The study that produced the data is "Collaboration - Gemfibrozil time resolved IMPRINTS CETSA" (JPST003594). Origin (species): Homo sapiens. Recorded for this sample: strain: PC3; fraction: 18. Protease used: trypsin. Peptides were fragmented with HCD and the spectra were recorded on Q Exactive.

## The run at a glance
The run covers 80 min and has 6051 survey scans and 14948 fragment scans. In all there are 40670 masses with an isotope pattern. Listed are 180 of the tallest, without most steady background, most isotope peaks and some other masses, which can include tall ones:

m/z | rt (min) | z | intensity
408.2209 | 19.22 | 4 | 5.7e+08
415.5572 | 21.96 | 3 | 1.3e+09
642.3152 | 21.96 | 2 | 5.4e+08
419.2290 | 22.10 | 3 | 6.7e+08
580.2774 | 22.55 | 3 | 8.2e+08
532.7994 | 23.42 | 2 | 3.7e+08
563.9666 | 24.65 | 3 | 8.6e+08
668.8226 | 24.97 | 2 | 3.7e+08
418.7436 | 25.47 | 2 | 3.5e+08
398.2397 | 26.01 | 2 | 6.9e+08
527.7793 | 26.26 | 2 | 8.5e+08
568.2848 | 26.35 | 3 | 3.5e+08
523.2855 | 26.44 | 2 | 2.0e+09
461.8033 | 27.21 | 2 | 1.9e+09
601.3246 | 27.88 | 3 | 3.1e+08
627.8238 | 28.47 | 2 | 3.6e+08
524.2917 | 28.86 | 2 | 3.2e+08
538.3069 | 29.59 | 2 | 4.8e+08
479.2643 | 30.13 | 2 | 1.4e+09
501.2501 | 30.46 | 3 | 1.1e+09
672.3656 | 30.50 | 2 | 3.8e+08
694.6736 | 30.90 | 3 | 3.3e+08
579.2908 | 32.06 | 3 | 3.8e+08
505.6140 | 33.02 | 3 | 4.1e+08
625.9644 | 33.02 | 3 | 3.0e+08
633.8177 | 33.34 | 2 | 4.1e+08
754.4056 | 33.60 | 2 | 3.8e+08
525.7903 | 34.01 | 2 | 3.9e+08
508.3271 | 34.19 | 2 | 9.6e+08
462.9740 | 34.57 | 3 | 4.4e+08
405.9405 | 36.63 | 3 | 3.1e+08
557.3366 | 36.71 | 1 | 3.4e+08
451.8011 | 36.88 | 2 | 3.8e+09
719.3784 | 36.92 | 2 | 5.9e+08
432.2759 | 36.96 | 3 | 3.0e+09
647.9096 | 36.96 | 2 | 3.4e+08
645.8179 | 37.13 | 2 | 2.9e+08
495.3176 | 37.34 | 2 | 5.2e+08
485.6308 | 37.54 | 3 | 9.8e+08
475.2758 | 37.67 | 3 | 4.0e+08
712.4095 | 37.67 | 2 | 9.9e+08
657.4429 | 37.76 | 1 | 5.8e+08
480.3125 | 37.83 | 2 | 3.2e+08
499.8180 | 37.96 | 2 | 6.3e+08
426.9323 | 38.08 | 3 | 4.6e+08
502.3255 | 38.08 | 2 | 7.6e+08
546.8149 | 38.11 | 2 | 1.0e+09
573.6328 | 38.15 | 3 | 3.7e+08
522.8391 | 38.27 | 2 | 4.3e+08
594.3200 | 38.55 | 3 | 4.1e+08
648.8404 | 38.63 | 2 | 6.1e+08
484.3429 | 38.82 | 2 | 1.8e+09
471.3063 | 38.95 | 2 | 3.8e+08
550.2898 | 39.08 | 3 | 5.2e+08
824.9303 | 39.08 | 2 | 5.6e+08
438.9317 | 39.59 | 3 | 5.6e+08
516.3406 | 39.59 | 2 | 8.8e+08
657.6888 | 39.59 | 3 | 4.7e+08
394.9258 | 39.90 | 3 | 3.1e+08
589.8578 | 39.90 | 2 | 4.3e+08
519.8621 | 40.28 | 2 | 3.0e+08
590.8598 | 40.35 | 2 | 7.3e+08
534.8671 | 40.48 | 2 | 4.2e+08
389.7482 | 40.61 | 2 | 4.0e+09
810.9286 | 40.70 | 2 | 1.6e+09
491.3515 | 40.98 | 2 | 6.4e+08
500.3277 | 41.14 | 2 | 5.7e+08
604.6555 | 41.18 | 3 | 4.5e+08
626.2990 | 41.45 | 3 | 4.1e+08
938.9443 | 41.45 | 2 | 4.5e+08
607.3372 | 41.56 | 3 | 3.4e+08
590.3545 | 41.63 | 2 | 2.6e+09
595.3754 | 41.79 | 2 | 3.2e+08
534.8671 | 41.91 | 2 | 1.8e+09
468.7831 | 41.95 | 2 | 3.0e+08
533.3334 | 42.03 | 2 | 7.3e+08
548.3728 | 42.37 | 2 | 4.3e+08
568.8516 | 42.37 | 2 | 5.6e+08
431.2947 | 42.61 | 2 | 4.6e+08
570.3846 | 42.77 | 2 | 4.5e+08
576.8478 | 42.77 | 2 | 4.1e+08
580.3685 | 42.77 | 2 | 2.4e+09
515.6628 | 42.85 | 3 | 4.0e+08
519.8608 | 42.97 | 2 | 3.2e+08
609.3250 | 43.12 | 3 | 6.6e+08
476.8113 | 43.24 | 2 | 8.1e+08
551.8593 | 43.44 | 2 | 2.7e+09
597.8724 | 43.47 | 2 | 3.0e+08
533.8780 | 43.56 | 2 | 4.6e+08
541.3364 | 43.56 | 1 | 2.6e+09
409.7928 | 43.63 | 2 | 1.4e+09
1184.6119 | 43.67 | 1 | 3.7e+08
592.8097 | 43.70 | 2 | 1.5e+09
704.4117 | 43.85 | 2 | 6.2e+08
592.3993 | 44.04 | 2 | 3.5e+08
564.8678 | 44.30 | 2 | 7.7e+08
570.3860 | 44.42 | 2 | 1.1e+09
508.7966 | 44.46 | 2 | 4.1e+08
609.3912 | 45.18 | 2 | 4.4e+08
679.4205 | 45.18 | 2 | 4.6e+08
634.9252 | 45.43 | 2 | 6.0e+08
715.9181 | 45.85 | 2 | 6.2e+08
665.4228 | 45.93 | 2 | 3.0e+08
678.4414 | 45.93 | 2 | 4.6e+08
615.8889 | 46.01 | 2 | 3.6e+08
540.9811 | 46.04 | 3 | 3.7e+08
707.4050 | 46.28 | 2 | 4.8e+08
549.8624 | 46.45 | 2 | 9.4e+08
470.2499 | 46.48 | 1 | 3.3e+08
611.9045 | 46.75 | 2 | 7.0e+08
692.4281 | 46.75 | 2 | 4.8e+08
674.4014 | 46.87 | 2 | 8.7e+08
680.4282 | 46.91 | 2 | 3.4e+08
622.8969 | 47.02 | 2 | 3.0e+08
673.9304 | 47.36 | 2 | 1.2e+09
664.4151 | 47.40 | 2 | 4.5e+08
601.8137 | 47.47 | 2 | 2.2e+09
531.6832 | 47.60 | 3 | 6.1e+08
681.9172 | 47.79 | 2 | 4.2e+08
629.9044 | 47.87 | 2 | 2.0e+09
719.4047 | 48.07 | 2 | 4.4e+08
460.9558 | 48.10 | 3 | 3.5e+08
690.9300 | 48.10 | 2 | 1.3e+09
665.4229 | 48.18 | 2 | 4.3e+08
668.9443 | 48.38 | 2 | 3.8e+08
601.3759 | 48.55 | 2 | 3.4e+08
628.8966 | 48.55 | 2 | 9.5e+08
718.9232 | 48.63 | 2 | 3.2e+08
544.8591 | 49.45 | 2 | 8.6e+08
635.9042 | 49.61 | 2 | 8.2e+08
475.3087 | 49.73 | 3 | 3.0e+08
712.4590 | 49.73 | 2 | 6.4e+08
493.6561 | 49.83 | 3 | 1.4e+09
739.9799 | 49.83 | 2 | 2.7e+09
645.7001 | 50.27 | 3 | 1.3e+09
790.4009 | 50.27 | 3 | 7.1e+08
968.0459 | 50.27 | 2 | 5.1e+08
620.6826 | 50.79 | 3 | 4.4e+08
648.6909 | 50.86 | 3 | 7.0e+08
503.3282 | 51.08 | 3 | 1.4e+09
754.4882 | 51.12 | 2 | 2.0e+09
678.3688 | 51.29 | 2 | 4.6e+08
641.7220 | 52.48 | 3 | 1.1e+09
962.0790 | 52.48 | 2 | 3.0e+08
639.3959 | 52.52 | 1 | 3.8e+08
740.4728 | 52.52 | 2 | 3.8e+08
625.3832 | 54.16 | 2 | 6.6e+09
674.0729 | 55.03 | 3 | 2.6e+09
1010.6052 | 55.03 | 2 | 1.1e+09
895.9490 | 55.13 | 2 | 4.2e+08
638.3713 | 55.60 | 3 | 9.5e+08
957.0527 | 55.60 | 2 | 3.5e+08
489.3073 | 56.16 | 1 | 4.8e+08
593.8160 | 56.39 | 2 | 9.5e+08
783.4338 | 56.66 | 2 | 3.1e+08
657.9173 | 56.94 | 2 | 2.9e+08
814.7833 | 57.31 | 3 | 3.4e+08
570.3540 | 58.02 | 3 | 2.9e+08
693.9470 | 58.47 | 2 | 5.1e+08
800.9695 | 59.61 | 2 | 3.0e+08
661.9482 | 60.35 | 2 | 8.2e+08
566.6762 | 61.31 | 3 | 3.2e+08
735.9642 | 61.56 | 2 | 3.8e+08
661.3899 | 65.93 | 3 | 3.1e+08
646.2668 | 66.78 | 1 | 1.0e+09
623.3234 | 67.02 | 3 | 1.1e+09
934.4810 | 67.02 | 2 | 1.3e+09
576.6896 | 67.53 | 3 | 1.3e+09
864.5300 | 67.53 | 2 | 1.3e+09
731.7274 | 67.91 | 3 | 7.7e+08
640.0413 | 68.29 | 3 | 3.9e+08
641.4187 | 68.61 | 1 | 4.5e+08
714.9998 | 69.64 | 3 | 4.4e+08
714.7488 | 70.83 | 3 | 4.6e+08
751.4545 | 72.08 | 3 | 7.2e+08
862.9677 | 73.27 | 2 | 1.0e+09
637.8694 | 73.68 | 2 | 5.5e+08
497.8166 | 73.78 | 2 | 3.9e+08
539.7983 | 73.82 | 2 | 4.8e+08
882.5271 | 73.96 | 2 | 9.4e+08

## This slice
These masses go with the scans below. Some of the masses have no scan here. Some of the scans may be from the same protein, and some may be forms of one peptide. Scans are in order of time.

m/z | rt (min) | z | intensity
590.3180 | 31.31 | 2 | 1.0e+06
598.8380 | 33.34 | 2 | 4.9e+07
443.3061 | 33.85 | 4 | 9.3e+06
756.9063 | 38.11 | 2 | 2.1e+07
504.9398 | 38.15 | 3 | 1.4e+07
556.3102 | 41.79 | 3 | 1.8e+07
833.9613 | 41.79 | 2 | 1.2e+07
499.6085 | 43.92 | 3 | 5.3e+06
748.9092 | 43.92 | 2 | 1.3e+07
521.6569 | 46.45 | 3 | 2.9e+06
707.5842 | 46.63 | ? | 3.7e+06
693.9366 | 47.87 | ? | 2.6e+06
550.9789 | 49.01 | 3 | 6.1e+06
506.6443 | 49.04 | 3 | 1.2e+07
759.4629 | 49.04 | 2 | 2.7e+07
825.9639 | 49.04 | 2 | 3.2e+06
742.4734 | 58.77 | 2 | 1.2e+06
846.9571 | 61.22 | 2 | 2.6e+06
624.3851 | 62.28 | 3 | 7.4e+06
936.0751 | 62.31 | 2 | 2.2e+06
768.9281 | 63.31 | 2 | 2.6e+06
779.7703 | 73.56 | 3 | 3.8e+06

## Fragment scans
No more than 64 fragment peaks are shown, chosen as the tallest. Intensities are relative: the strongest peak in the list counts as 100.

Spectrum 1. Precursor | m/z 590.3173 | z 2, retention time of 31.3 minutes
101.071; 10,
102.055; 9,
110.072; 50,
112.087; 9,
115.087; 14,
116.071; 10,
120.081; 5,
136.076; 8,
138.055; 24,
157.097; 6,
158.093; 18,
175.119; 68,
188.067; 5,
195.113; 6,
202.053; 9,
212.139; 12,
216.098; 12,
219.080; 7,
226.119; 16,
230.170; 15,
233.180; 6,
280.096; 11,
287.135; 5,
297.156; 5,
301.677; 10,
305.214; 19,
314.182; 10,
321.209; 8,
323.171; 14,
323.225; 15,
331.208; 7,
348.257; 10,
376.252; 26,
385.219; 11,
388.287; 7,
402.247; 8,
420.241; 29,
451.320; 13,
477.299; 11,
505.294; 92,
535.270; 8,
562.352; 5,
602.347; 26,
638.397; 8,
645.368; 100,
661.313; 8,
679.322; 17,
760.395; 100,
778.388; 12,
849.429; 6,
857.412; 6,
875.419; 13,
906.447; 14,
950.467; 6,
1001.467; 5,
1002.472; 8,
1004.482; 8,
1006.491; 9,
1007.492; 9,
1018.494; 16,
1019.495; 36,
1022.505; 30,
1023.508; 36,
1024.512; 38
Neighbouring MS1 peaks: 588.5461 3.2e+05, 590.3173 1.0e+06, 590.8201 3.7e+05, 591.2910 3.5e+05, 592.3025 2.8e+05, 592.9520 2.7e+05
Identified fragments: y1+ +R 175.119 | y3+ +GV 331.208 | y4+ +A 402.247 | y7+ +GSV 645.368 | y8+ +D 760.395 | b1+ +(tmtpro)-N(deam) 420.241 | b2+ +D 535.270 | b4+ +GS 679.322 | b5+ +V 778.388 | b6+ +A 849.429 | b7+ +G 906.447 | y1-NH3+ 158.093 | y3-NH3+ 314.182 | y4-NH3+ 385.219 | b4-H2O+ 661.313 | immonium R-NH3 112.087 | intact tag 305.214
Best match: (tmtpro)-N(deam)DGSVAGVR [0.99]
Source protein: CAP-Gly domain-containing linker protein 1 (CLIP1, P30622)

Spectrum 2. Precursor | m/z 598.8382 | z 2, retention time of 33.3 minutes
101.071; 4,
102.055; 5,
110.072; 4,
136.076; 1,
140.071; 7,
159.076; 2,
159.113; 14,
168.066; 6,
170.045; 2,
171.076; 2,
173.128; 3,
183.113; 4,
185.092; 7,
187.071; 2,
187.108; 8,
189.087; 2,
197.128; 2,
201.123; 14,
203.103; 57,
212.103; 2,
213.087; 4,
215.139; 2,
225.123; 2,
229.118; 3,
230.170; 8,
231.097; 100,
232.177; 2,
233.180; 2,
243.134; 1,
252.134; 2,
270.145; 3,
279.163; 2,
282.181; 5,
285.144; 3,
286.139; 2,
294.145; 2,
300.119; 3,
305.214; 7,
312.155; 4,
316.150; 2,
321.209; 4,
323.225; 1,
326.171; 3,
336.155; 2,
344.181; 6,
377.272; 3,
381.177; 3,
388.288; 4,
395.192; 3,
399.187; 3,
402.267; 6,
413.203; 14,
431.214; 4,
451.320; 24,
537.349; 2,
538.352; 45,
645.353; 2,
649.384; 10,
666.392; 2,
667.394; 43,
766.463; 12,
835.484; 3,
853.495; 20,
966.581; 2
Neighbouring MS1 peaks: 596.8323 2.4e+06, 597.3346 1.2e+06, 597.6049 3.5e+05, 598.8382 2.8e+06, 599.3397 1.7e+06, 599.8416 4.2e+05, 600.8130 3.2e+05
Identified fragments: y1+ +K(tmtpro) 451.320 | y2+ +S 538.352 | y3+ +E 667.394 | y4+ +V 766.463 | y5+ +S 853.495 | y6+ +I 966.581 | b2+ +TE 231.097 | b3+ +I 344.181 | b4+ +S 431.214 | y3-H2O+ 649.384 | y5-H2O+ 835.484 | b2-H2O+ 213.087 | b3-H2O+ 326.171 | b4-H2O+ 413.203 | a2+ 203.103 | int(SV-CO) 159.113 | int(IS-CO) 173.128 | int(IS-H2O) 183.113 | int(SV) 187.108 | int(IS) 201.123 | int(EI-CO) 215.139 | int(EI-H2O) 225.123 | int(VE) 229.118 | int(EI) 243.134 | int(SVE) 316.150 | immonium E 102.055 | intact tag 305.214
Best match: TEISVESK(tmtpro) [0.99]
Source protein: Twinfilin-2 (TWF2, Q6IBS0)

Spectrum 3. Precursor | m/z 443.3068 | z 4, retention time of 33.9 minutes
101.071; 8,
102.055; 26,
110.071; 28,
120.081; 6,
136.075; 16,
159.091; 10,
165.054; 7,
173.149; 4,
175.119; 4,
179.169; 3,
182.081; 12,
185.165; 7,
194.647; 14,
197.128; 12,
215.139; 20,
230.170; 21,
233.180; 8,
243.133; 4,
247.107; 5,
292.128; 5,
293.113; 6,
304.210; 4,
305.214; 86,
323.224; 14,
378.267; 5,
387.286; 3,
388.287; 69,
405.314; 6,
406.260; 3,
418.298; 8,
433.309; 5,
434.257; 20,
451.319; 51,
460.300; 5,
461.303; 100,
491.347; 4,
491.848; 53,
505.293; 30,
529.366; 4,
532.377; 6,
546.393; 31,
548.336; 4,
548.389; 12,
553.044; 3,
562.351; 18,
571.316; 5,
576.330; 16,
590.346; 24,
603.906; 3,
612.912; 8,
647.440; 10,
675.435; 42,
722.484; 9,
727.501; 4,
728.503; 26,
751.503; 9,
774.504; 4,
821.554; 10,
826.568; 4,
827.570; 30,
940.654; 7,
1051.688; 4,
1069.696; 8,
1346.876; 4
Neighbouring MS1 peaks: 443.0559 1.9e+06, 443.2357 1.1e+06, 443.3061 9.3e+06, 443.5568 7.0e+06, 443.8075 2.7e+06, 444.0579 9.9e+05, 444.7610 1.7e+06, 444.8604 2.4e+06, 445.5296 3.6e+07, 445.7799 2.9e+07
Identified fragments: y1+ +K(tmtpro) 451.319 | y3++ +K(tmtpro)V 491.848 | y4++ +L 548.389 | y5++ +E 612.912 | b2+ +K(tmtpro)L 546.393 | b3+ +E 675.435 | y1-H2O+ 433.309 | y2-H2O+ 532.377 | y5-H2O++ 603.906 | b2-NH3+ 529.366 | a1+ 405.314 | a3+ 647.440 | int(ELK(tmtpro)V) 774.504 | immonium E 102.055 | intact tag 305.214
Best match: K(tmtpro)LELK(tmtpro)VK(tmtpro) [0.75] or (tmtpro)-KLELK(tmtpro)VK(tmtpro) [0.05]
The doubt is over which residue is modified.
Source protein: CAP-Gly domain-containing linker protein 1 (CLIP1, P30622) (or a close relative), if the peptide is right

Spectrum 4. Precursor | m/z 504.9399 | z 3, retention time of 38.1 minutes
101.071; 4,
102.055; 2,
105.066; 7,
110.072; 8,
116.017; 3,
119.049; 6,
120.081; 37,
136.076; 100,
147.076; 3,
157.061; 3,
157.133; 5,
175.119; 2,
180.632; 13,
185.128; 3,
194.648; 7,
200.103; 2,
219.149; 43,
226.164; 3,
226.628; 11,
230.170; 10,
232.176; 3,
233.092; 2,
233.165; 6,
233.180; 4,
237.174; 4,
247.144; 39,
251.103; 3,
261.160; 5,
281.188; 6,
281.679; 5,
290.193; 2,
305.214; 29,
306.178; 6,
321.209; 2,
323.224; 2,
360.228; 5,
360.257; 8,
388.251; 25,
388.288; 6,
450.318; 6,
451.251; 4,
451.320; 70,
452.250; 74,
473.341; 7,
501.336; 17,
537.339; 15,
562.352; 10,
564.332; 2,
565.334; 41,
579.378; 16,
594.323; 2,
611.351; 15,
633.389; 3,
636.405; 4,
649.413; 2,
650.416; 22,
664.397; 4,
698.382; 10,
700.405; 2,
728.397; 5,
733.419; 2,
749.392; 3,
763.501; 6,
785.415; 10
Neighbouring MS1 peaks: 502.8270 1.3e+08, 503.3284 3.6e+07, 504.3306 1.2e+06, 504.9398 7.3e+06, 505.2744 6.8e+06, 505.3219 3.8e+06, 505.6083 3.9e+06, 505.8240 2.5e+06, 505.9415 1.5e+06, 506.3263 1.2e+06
Identified fragments: y1+ +K(tmtpro) 451.320 | y1++ 226.164 | y2+ +C(cam) 611.351 | y2++ 306.178 | y3+ +S 698.382 | y4+ +S 785.415 | b1+ +(tmtpro)-M(ox) 452.250 | b2+ +L 565.334 | b3+ +Y 728.397 | y2-NH3+ 594.323 | b2-CH4SO+ 501.336 | b3-CH4SO+ 664.397 | a2+ 537.339 | a3+ 700.405 | int(YS-H2O) 233.092 | int(YS) 251.103 | immonium Y 136.076 | intact tag 305.214
Best match: (tmtpro)-M(ox)LYSSC(cam)K(tmtpro) [0.99]
Source protein: Twinfilin-2 (TWF2, Q6IBS0) (or a close relative)

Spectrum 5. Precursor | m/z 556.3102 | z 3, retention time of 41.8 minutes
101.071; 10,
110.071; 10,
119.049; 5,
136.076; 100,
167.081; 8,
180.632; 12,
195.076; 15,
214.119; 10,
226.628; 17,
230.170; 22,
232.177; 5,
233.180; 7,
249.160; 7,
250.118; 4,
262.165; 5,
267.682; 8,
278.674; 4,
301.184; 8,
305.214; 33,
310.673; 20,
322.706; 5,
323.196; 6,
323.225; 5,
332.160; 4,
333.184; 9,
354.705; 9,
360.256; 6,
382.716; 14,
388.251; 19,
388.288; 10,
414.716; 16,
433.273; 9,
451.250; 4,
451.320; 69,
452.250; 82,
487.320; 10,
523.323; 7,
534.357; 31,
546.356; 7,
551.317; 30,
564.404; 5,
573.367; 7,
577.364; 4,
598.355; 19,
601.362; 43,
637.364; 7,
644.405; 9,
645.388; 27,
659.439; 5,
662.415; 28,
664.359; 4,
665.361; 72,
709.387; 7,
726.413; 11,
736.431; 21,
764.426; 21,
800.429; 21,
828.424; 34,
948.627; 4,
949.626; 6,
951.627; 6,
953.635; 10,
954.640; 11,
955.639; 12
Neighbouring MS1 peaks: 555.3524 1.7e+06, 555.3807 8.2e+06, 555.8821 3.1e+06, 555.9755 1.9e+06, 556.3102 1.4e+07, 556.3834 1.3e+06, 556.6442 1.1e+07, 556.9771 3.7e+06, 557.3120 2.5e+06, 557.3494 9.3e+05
Identified fragments: y1+ +K(tmtpro) 451.320 | y2+ +M(ox) 598.355 | y3+ +Q 726.413 | b1+ +(tmtpro)-M(ox) 452.250 | b2+ +V 551.317 | b3+ +N 665.361 | b4+ +Y 828.424 | y2-CH4SO+ 534.357 | y3-CH4SO+ 662.415 | y3-NH3+ 709.387 | b2-CH4SO+ 487.320 | b3-CH4SO+ 601.362 | b4-CH4SO+ 764.426 | a2+ 523.323 | a3+ 637.364 | a4+ 800.429 | int(VN) 214.119 | immonium Q 101.071 | immonium Y 136.076 | intact tag 305.214
Best match: (tmtpro)-M(ox)VNYIQM(ox)K(tmtpro) [0.99]
Source protein: Twinfilin-2 (TWF2, Q6IBS0)

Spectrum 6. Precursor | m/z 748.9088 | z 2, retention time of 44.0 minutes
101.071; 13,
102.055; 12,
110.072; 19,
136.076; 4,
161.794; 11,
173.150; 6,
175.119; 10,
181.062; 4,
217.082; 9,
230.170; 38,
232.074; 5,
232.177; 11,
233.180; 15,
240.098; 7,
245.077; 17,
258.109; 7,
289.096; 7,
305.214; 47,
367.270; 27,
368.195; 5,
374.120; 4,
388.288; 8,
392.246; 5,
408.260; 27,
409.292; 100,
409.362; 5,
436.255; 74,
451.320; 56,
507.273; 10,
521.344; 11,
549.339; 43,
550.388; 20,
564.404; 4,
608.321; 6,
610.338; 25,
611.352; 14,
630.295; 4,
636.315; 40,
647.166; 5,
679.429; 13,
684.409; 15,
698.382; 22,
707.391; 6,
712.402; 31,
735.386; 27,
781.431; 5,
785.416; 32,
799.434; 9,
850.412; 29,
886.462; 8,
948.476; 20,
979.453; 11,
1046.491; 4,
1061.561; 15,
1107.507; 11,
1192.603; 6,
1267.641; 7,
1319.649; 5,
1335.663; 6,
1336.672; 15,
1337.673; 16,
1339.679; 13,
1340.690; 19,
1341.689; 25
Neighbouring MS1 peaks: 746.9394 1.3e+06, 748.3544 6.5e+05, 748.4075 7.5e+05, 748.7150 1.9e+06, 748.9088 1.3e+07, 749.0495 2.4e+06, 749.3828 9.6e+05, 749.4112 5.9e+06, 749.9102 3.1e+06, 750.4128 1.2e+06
Against scan 4, the neutral mass is about 15.99 Da lighter. Shared peaks include that scan's y1+, y2+, y3+ and y4+. Moved by the same mass: that scan's b1+ to 436.255, b2+ to 549.339, b3+ to 712.402.
Identified fragments: y1+ +K(tmtpro) 451.320 | y2+ +C(cam) 611.352 | y3+ +S 698.382 | y4+ +S 785.416 | y5+ +Y 948.476 | y6+ +L 1061.561 | b1+ +(tmtpro)-M 436.255 | b2+ +L 549.339 | b3+ +Y 712.402 | b4+ +S 799.434 | b5+ +S 886.462 | b6+ +C(cam) 1046.491 | a1+ 408.260 | a2+ 521.344 | a3+ 684.409 | immonium Y 136.076 | intact tag 305.214
Best match: (tmtpro)-MLYSSC(cam)K(tmtpro) [0.99]
Source protein: Twinfilin-2 (TWF2, Q6IBS0) (or a close relative)

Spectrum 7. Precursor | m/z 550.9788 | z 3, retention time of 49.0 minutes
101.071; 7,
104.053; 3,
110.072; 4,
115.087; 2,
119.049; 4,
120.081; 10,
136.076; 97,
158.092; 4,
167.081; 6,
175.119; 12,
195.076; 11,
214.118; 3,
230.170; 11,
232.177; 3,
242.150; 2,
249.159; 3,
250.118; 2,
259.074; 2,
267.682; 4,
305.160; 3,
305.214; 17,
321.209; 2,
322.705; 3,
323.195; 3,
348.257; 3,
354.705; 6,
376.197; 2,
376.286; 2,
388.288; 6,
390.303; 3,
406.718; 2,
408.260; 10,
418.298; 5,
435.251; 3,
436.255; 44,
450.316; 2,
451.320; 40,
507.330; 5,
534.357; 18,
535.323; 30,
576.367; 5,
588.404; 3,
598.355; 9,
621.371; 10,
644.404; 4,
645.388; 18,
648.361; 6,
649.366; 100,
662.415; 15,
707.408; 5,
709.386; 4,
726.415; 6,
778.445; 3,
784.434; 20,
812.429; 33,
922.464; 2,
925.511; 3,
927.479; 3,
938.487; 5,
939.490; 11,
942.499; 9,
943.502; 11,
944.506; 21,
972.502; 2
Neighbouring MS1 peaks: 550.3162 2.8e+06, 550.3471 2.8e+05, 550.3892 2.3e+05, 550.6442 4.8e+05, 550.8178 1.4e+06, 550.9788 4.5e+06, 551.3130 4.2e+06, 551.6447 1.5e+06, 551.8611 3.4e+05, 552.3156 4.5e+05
Relative to scan 5, the neutral mass is about 15.99 Da lighter. The peaks in common include scan 5's y1+, y2+ and y3+. Shifted by that mass: that scan's b1+ to 436.255, b2+ to 535.323, b3+ to 649.366, b4+ to 812.429.
Identified fragments: y1+ +K(tmtpro) 451.320 | y2+ +M(ox) 598.355 | y3+ +Q 726.415 | b1+ +(tmtpro)-M 436.255 | b2+ +V 535.323 | b3+ +N 649.366 | b4+ +Y 812.429 | b5+ +I 925.511 | y2-CH4SO+ 534.357 | y3-CH4SO+ 662.415 | y3-NH3+ 709.386 | a1+ 408.260 | a2+ 507.330 | a3+ 621.371 | a4+ 784.434 | int(VN) 214.118 | int(IQ) 242.150 | immonium Q 101.071 | immonium M 104.053 | immonium Y 136.076 | intact tag 305.214
Best match: (tmtpro)-MVNYIQM(ox)K(tmtpro) [0.99]
Source protein: Twinfilin-2 (TWF2, Q6IBS0)

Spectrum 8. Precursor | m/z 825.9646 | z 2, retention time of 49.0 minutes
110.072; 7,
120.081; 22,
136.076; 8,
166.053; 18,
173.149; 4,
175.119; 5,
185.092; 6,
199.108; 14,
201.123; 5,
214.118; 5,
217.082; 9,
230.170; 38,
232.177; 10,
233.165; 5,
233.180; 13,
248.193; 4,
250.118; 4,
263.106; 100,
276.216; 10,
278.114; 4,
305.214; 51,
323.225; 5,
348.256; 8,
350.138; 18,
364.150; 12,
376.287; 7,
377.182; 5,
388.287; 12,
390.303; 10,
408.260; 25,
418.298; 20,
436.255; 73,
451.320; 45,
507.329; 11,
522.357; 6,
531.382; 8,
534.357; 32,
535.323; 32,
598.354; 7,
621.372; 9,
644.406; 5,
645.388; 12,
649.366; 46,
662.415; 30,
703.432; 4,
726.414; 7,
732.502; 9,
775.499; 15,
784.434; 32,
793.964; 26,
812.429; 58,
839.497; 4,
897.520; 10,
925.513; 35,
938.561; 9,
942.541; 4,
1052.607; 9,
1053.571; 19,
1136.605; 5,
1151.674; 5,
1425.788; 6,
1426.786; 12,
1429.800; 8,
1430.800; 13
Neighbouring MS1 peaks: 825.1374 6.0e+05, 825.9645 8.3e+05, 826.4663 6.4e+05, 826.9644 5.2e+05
The same neutral mass as scan 7, at another charge and at about the same time. Recurring here: scan 7's b1+, b2+, b3+, b4+, b5+, y1+, y2+ and y3+.
Identified fragments: y1+ +K(tmtpro) 451.320 | y2+ +M(ox) 598.354 | y3+ +Q 726.414 | y4+ +I 839.497 | b1+ +(tmtpro)-M 436.255 | b2+ +V 535.323 | b3+ +N 649.366 | b4+ +Y 812.429 | b5+ +I 925.513 | b6+ +Q 1053.571 | y2-CH4SO+ 534.357 | y3-CH4SO+ 662.415 | y4-CH4SO+ 775.499 | y5-CH4SO+ 938.561 | y6-CH4SO+ 1052.607 | y7-CH4SO+ 1151.674 | b7-CH4SO+ 1136.605 | a1+ 408.260 | a2+ 507.329 | a3+ 621.372 | a4+ 784.434 | a5+ 897.520 | p-CH4SO++ 793.964 | int(VNY) 377.182 | immonium Y 136.076 | intact tag 305.214
Best match: (tmtpro)-MVNYIQM(ox)K(tmtpro) [0.99]
Source protein: Twinfilin-2 (TWF2, Q6IBS0)

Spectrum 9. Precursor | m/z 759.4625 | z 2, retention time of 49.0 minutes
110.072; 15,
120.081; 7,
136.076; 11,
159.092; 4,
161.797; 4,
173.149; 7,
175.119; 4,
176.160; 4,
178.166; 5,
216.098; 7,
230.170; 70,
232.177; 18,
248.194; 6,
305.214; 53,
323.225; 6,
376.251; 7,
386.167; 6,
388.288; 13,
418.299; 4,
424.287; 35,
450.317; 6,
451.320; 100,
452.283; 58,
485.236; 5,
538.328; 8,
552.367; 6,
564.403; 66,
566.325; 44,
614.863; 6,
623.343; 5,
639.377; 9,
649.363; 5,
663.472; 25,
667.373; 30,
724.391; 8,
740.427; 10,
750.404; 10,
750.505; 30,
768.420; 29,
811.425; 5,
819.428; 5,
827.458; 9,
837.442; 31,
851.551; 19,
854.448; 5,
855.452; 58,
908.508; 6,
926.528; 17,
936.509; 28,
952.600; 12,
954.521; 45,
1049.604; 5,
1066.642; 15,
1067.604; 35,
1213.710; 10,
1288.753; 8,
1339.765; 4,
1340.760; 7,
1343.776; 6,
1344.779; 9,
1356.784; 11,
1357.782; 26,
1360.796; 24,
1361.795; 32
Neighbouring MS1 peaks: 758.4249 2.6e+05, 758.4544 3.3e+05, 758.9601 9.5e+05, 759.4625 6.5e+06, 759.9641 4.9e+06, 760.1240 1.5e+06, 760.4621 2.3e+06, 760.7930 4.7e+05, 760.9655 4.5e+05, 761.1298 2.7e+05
Identified fragments: y1+ +K(tmtpro) 451.320 | y2+ +I 564.403 | y3+ +V 663.472 | y4+ +S 750.505 | y5+ +T 851.551 | y6+ +T 952.600 | y7+ +N 1066.642 | b1+ +(tmtpro)-F 452.283 | b2+ +N 566.325 | b3+ +T 667.373 | b4+ +T 768.420 | b5+ +S 855.452 | b6+ +V 954.521 | b7+ +I 1067.604 | b3-H2O+ 649.363 | b4-H2O+ 750.404 | b5-H2O+ 837.442 | b6-H2O+ 936.509 | b7-H2O+ 1049.604 | a1+ 424.287 | a2+ 538.328 | a3+ 639.377 | a4+ 740.427 | a5+ 827.458 | a6+ 926.528 | int(NT) 216.098 | immonium F 120.081 | intact tag 305.214
Best match: (tmtpro)-FNTTSVIK(tmtpro) [0.99]
Source protein: 116 kDa U5 small nuclear ribonucleoprotein component (EFTUD2, Q15029)

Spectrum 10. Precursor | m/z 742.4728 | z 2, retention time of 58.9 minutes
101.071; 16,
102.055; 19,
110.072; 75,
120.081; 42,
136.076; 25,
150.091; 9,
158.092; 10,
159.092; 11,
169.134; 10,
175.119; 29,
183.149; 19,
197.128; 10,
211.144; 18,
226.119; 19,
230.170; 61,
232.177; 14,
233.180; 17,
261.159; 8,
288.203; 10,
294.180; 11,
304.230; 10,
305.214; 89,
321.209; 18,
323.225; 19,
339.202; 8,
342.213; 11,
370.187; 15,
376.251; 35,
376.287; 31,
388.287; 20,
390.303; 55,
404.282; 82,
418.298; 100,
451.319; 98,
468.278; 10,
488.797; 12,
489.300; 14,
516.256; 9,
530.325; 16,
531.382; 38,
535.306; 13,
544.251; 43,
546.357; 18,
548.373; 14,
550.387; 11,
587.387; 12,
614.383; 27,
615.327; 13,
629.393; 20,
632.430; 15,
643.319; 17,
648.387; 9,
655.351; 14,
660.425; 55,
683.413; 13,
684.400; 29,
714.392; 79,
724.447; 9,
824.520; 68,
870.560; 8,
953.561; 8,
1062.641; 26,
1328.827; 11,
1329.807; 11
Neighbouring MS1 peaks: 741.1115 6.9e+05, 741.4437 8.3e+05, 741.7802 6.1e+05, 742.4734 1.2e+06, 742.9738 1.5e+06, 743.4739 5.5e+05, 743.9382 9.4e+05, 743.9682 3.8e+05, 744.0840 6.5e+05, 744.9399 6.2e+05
Identified fragments: y1+ +K(tmtpro) 451.319 | y2+ +Y 614.383 | y4+ +PL 824.520 | y5+ +E 953.561 | b1+ +(tmtpro)-I 418.298 | b2+ +L 531.382 | b3+ +E 660.425 | b5+ +PL 870.560 | y5-H2O++ 468.278 | a1+ 390.303 | a3+ 632.430 | immonium E 102.055 | immonium Y 136.076 | intact tag 305.214
Best match: (tmtpro)-ILEPLYK(tmtpro) [0.95]
Source protein: 116 kDa U5 small nuclear ribonucleoprotein component (EFTUD2, Q15029)

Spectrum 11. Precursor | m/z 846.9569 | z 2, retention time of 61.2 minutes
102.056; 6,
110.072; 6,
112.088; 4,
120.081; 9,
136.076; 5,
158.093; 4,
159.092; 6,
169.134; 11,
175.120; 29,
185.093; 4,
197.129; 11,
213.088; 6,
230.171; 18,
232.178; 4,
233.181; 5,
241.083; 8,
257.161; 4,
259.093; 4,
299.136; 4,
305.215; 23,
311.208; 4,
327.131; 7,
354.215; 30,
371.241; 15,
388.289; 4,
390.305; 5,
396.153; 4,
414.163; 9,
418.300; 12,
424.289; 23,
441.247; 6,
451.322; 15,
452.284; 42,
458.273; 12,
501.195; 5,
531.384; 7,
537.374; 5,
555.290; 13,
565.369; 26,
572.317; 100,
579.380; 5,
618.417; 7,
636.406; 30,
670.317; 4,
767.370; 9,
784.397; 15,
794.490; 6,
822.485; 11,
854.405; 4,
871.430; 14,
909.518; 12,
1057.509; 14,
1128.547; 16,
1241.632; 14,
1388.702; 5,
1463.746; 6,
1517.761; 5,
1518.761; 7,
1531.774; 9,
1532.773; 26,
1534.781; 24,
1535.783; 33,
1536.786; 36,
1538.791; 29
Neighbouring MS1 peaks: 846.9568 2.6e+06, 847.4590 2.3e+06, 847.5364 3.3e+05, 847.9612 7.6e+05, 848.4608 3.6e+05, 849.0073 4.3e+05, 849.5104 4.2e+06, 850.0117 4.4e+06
Identified fragments: y1+ +R 175.120 | y3+ +PV 371.241 | y4+ +S 458.273 | y5+ +N 572.317 | y7+ +PD 784.397 | y8+ +S 871.430 | y9+ +W 1057.509 | y10+ +A 1128.547 | y11+ +L 1241.632 | b1+ +(tmtpro)-F 452.284 | b2+ +L 565.369 | b3+ +A 636.406 | b4+ +W 822.485 | b5+ +S 909.518 | y1-NH3+ 158.093 | y2-NH3+ 257.161 | y3-NH3+ 354.215 | y4-NH3+ 441.247 | y5-NH3+ 555.290 | y6-NH3+ 670.317 | y7-NH3+ 767.370 | y8-NH3+ 854.405 | a1+ 424.289 | a2+ 537.374 | a4+ 794.490 | int(PV-CO) 169.134 | int(SP) 185.093 | int(PV) 197.129 | int(PD) 213.088 | int(NSP) 299.136 | int(PDN) 327.131 | int(SPDN) 414.163 | immonium R-NH3 112.088 | immonium F 120.081 | immonium W 159.092 | intact tag 305.215
Best match: (tmtpro)-FLAWSPDNSPVR [0.99]
Source protein: Twinfilin-2 (TWF2, Q6IBS0)

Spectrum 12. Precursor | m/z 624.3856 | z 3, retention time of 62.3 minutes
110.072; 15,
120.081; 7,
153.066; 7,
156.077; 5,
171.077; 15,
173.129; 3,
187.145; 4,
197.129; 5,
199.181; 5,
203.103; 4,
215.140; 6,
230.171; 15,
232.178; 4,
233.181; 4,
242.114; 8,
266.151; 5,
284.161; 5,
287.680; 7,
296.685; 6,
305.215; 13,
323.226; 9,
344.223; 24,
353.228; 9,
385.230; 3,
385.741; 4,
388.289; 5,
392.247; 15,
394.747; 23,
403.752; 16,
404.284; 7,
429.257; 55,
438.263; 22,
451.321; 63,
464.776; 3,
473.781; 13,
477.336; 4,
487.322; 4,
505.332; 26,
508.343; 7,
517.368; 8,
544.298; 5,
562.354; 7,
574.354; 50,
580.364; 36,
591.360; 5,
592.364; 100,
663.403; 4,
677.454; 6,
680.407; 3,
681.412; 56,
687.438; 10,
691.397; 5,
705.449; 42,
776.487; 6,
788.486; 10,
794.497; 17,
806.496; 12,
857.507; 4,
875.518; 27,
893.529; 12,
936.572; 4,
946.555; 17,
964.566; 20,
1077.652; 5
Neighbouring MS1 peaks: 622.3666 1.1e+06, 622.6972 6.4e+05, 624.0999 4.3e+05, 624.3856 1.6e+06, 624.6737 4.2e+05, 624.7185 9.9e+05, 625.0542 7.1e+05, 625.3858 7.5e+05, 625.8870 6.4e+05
Identified fragments: y1+ +K(tmtpro) 451.321 | y2+ +E 580.364 | y3+ +T 681.412 | y4+ +L 794.497 | b1+ +(tmtpro)-S 392.247 | b2+ +I 505.332 | b3+ +S 592.364 | b4+ +I 705.449 | b5+ +T 806.496 | b6+ +S 893.529 | b7+ +A 964.566 | b8+ +L 1077.652 | y2-H2O+ 562.354 | y3-H2O+ 663.403 | y4-H2O+ 776.487 | b2-H2O+ 487.322 | b3-H2O+ 574.354 | b4-H2O+ 687.438 | b5-H2O+ 788.486 | b6-H2O+ 875.518 | b7-H2O+ 946.555 | a2+ 477.336 | a4+ 677.454 | a7+ 936.572 | int(IT-CO) 187.145 | int(IT-H2O) 197.129 | int(IT) 215.140 | intact tag 305.215
Best match: (tmtpro)-SISITSALLTEK(tmtpro) [0.99]
Source protein: CAP-Gly domain-containing linker protein 1 (CLIP1, P30622)

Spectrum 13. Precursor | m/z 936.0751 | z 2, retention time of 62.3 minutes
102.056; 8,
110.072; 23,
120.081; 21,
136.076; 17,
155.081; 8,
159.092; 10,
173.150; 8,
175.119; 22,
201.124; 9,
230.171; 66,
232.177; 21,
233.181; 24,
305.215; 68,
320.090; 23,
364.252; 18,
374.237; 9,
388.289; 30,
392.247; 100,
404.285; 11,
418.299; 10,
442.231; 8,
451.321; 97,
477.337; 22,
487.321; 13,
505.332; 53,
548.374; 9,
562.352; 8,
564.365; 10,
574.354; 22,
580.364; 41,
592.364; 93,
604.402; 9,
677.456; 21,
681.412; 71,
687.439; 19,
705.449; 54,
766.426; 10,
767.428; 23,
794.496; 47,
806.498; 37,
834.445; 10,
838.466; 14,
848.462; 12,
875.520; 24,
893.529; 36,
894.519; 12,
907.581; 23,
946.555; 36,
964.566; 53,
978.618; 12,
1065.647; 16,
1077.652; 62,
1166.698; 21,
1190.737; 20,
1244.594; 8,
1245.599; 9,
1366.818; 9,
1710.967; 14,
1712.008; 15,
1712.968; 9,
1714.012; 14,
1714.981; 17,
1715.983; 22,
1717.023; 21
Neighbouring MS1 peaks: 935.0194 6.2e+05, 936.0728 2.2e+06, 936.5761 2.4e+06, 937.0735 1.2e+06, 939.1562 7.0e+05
Same neutral mass as scan 12, at another charge and at about the same time. Recurring here: that scan's b5+, b6+, b7+, b8+, y1+, y2+, y3+ and y4+.
Identified fragments: y1+ +K(tmtpro) 451.321 | y2+ +E 580.364 | y3+ +T 681.412 | y4+ +L 794.496 | y5+ +L 907.581 | y6+ +A 978.618 | y7+ +S 1065.647 | y8+ +T 1166.698 | y10+ +SI 1366.818 | b1+ +(tmtpro)-S 392.247 | b2+ +I 505.332 | b3+ +S 592.364 | b4+ +I 705.449 | b5+ +T 806.498 | b6+ +S 893.529 | b7+ +A 964.566 | b8+ +L 1077.652 | b9+ +L 1190.737 | y2-H2O+ 562.352 | b2-H2O+ 487.321 | b3-H2O+ 574.354 | b4-H2O+ 687.439 | b6-H2O+ 875.520 | b7-H2O+ 946.555 | a1+ 364.252 | a2+ 477.337 | a3+ 564.365 | a4+ 677.456 | int(IS) 201.124 | immonium E 102.056 | intact tag 305.215
Best match: (tmtpro)-SISITSALLTEK(tmtpro) [0.99]
Source protein: CAP-Gly domain-containing linker protein 1 (CLIP1, P30622)

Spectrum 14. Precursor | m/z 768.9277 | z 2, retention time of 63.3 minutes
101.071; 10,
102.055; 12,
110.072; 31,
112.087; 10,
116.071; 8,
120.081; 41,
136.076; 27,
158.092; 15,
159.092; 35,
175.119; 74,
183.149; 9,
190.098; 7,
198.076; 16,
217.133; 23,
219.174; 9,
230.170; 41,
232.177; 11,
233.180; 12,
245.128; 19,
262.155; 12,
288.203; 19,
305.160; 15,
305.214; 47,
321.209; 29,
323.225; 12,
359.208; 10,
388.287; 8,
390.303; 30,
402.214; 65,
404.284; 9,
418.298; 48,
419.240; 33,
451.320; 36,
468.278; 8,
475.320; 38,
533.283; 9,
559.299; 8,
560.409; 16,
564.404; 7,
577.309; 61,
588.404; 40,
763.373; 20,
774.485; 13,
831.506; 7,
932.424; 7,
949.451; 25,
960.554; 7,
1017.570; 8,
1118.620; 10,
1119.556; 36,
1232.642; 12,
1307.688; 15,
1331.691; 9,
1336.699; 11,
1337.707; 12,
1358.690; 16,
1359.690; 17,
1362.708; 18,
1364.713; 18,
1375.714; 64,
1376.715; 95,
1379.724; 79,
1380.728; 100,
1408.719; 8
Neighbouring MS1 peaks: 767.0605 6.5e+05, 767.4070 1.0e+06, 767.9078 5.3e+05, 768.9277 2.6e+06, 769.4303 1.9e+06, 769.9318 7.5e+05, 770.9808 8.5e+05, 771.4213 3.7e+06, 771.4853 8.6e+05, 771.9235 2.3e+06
Identified fragments: y1+ +R 175.119 | y3+ +PF 419.240 | y5+ +GT 577.309 | y7+ +GE 763.373 | y8+ +W 949.451 | y10+ +GI 1119.556 | b1+ +(tmtpro)-L 418.298 | b2+ +G 475.320 | b3+ +I 588.404 | b4+ +W 774.485 | b5+ +G 831.506 | b6+ +E 960.554 | b7+ +G 1017.570 | b8+ +T 1118.620 | y1-NH3+ 158.092 | y2-NH3+ 305.160 | y3-NH3+ 402.214 | y5-H2O+ 559.299 | y8-NH3+ 932.424 | a1+ 390.303 | a3+ 560.409 | int(PF-CO) 217.133 | int(PF) 245.128 | immonium E 102.055 | immonium R-NH3 112.087 | immonium F 120.081 | immonium W 159.092 | intact tag 305.214
Best match: (tmtpro)-LGIWGEGTPFR [0.99]
Source protein: Protein strawberry notch homolog 2 (SBNO2, Q9Y2G9) (or a close relative)

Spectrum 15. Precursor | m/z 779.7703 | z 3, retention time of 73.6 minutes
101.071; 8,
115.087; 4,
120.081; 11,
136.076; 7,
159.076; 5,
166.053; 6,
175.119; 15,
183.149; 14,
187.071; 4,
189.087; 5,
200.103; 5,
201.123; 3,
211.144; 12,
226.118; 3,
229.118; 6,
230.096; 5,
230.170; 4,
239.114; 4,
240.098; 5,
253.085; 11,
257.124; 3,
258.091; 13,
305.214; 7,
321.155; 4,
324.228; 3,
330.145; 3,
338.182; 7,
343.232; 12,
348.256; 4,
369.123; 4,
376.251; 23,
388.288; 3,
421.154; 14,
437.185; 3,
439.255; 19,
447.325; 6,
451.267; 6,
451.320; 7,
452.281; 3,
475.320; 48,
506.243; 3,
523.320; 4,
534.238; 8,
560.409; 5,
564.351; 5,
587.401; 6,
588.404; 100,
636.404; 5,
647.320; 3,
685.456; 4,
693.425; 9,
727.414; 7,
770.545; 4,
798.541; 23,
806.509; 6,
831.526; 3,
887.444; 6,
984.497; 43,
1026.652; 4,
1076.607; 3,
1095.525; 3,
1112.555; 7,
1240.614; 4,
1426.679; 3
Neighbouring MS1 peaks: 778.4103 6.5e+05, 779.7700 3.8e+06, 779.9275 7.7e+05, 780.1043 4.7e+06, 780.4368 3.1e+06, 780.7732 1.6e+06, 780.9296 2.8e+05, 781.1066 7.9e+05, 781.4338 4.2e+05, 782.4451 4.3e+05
Identified fragments: y1+ +R 175.119 | y2+ +Y 338.182 | y3+ +L 451.267 | y4+ +L 564.351 | y5+ +Y 727.414 | y6+ +C(cam) 887.444 | y7+ +P 984.497 | y8+ +Q 1112.555 | y9+ +Q 1240.614 | y11+ +DA 1426.679 | b1+ +(tmtpro)-A 376.251 | b2+ +V 475.320 | b3+ +L 588.404 | b4+ +P 685.456 | b5+ +L 798.541 | b7+ +LD 1026.652 | y2-NH3+ 321.155 | y8-NH3+ 1095.525 | a1+ 348.256 | a2+ 447.325 | a3+ 560.409 | a5+ 770.545 | int(DA-CO) 159.076 | int(LP-CO) 183.149 | int(DA) 187.071 | int(AQ) 200.103 | int(LD-CO) 201.123 | int(LP) 211.144 | int(QP) 226.118 | int(LD) 229.118 | int(PC(cam)-CO) 230.096 | int(QQ) 257.124 | int(PC(cam)) 258.091 | int(LPL) 324.228 | int(PC(cam)Y) 421.154 | int(C(cam)YL) 437.185 | int(PLLD) 439.255 | int(PC(cam)YL) 534.238 | int(PC(cam)YLL) 647.320 | immonium Q 101.071 | immonium Y 136.076 | intact tag 305.214
Best match: (tmtpro)-AVLPLLDAQQPC(cam)YLLYR [0.99]
Source protein: Twinfilin-2 (TWF2, Q6IBS0)

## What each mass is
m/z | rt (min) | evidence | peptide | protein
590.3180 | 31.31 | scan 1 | (tmtpro)-N(deam)DGSVAGVR | CLIP1
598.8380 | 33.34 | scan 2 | TEISVESK(tmtpro) | TWF2
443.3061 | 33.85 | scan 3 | K(tmtpro)LELK(tmtpro)VK(tmtpro) (uncertain) | CLIP1 (or a close relative), if the peptide is right
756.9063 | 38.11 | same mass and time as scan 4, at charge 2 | (tmtpro)-M(ox)LYSSC(cam)K(tmtpro) | TWF2 (or a close relative)
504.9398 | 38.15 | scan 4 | (tmtpro)-M(ox)LYSSC(cam)K(tmtpro) | TWF2 (or a close relative)
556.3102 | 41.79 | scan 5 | (tmtpro)-M(ox)VNYIQM(ox)K(tmtpro) | TWF2
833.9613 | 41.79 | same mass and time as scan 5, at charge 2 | (tmtpro)-M(ox)VNYIQM(ox)K(tmtpro) | TWF2
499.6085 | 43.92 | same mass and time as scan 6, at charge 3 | (tmtpro)-MLYSSC(cam)K(tmtpro) | TWF2 (or a close relative)
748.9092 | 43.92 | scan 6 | (tmtpro)-MLYSSC(cam)K(tmtpro) | TWF2 (or a close relative)
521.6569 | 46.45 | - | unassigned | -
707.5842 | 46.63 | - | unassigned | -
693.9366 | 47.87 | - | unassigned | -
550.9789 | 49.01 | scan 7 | (tmtpro)-MVNYIQM(ox)K(tmtpro) | TWF2
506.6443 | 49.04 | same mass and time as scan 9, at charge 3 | (tmtpro)-FNTTSVIK(tmtpro) | EFTUD2
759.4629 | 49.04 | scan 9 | (tmtpro)-FNTTSVIK(tmtpro) | EFTUD2
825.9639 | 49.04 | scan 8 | (tmtpro)-MVNYIQM(ox)K(tmtpro) | TWF2
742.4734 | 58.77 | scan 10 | (tmtpro)-ILEPLYK(tmtpro) | EFTUD2
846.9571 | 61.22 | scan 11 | (tmtpro)-FLAWSPDNSPVR | TWF2
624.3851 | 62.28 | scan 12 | (tmtpro)-SISITSALLTEK(tmtpro) | CLIP1
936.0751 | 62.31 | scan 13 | (tmtpro)-SISITSALLTEK(tmtpro) | CLIP1
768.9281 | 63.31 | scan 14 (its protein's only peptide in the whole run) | (tmtpro)-LGIWGEGTPFR | SBNO2 (or a close relative) (rests on one peptide)
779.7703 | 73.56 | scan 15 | (tmtpro)-AVLPLLDAQQPC(cam)YLLYR | TWF2

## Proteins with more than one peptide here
- Scans 1, 12 and 13: 2 peptides of CAP-Gly domain-containing linker protein 1 (CLIP1, P30622). These scans cover residues 99-107 and 1234-1245 of its 1438 residues. Scan 3 may belong here too.
- Scans 2, 4, 5, 6, 7, 8, 11 and 15: 5 peptides of Twinfilin-2 (TWF2, Q6IBS0). These scans cover residues 56-72, 85-96, 164-171, 197-204 and 270-276 of its 349 residues. 1 of the peptides could also come from a close relative.
- Scans 9 and 10: 2 peptides of 116 kDa U5 small nuclear ribonucleoprotein component (EFTUD2, Q15029). These scans cover residues 373-379 and 582-589 of its 972 residues.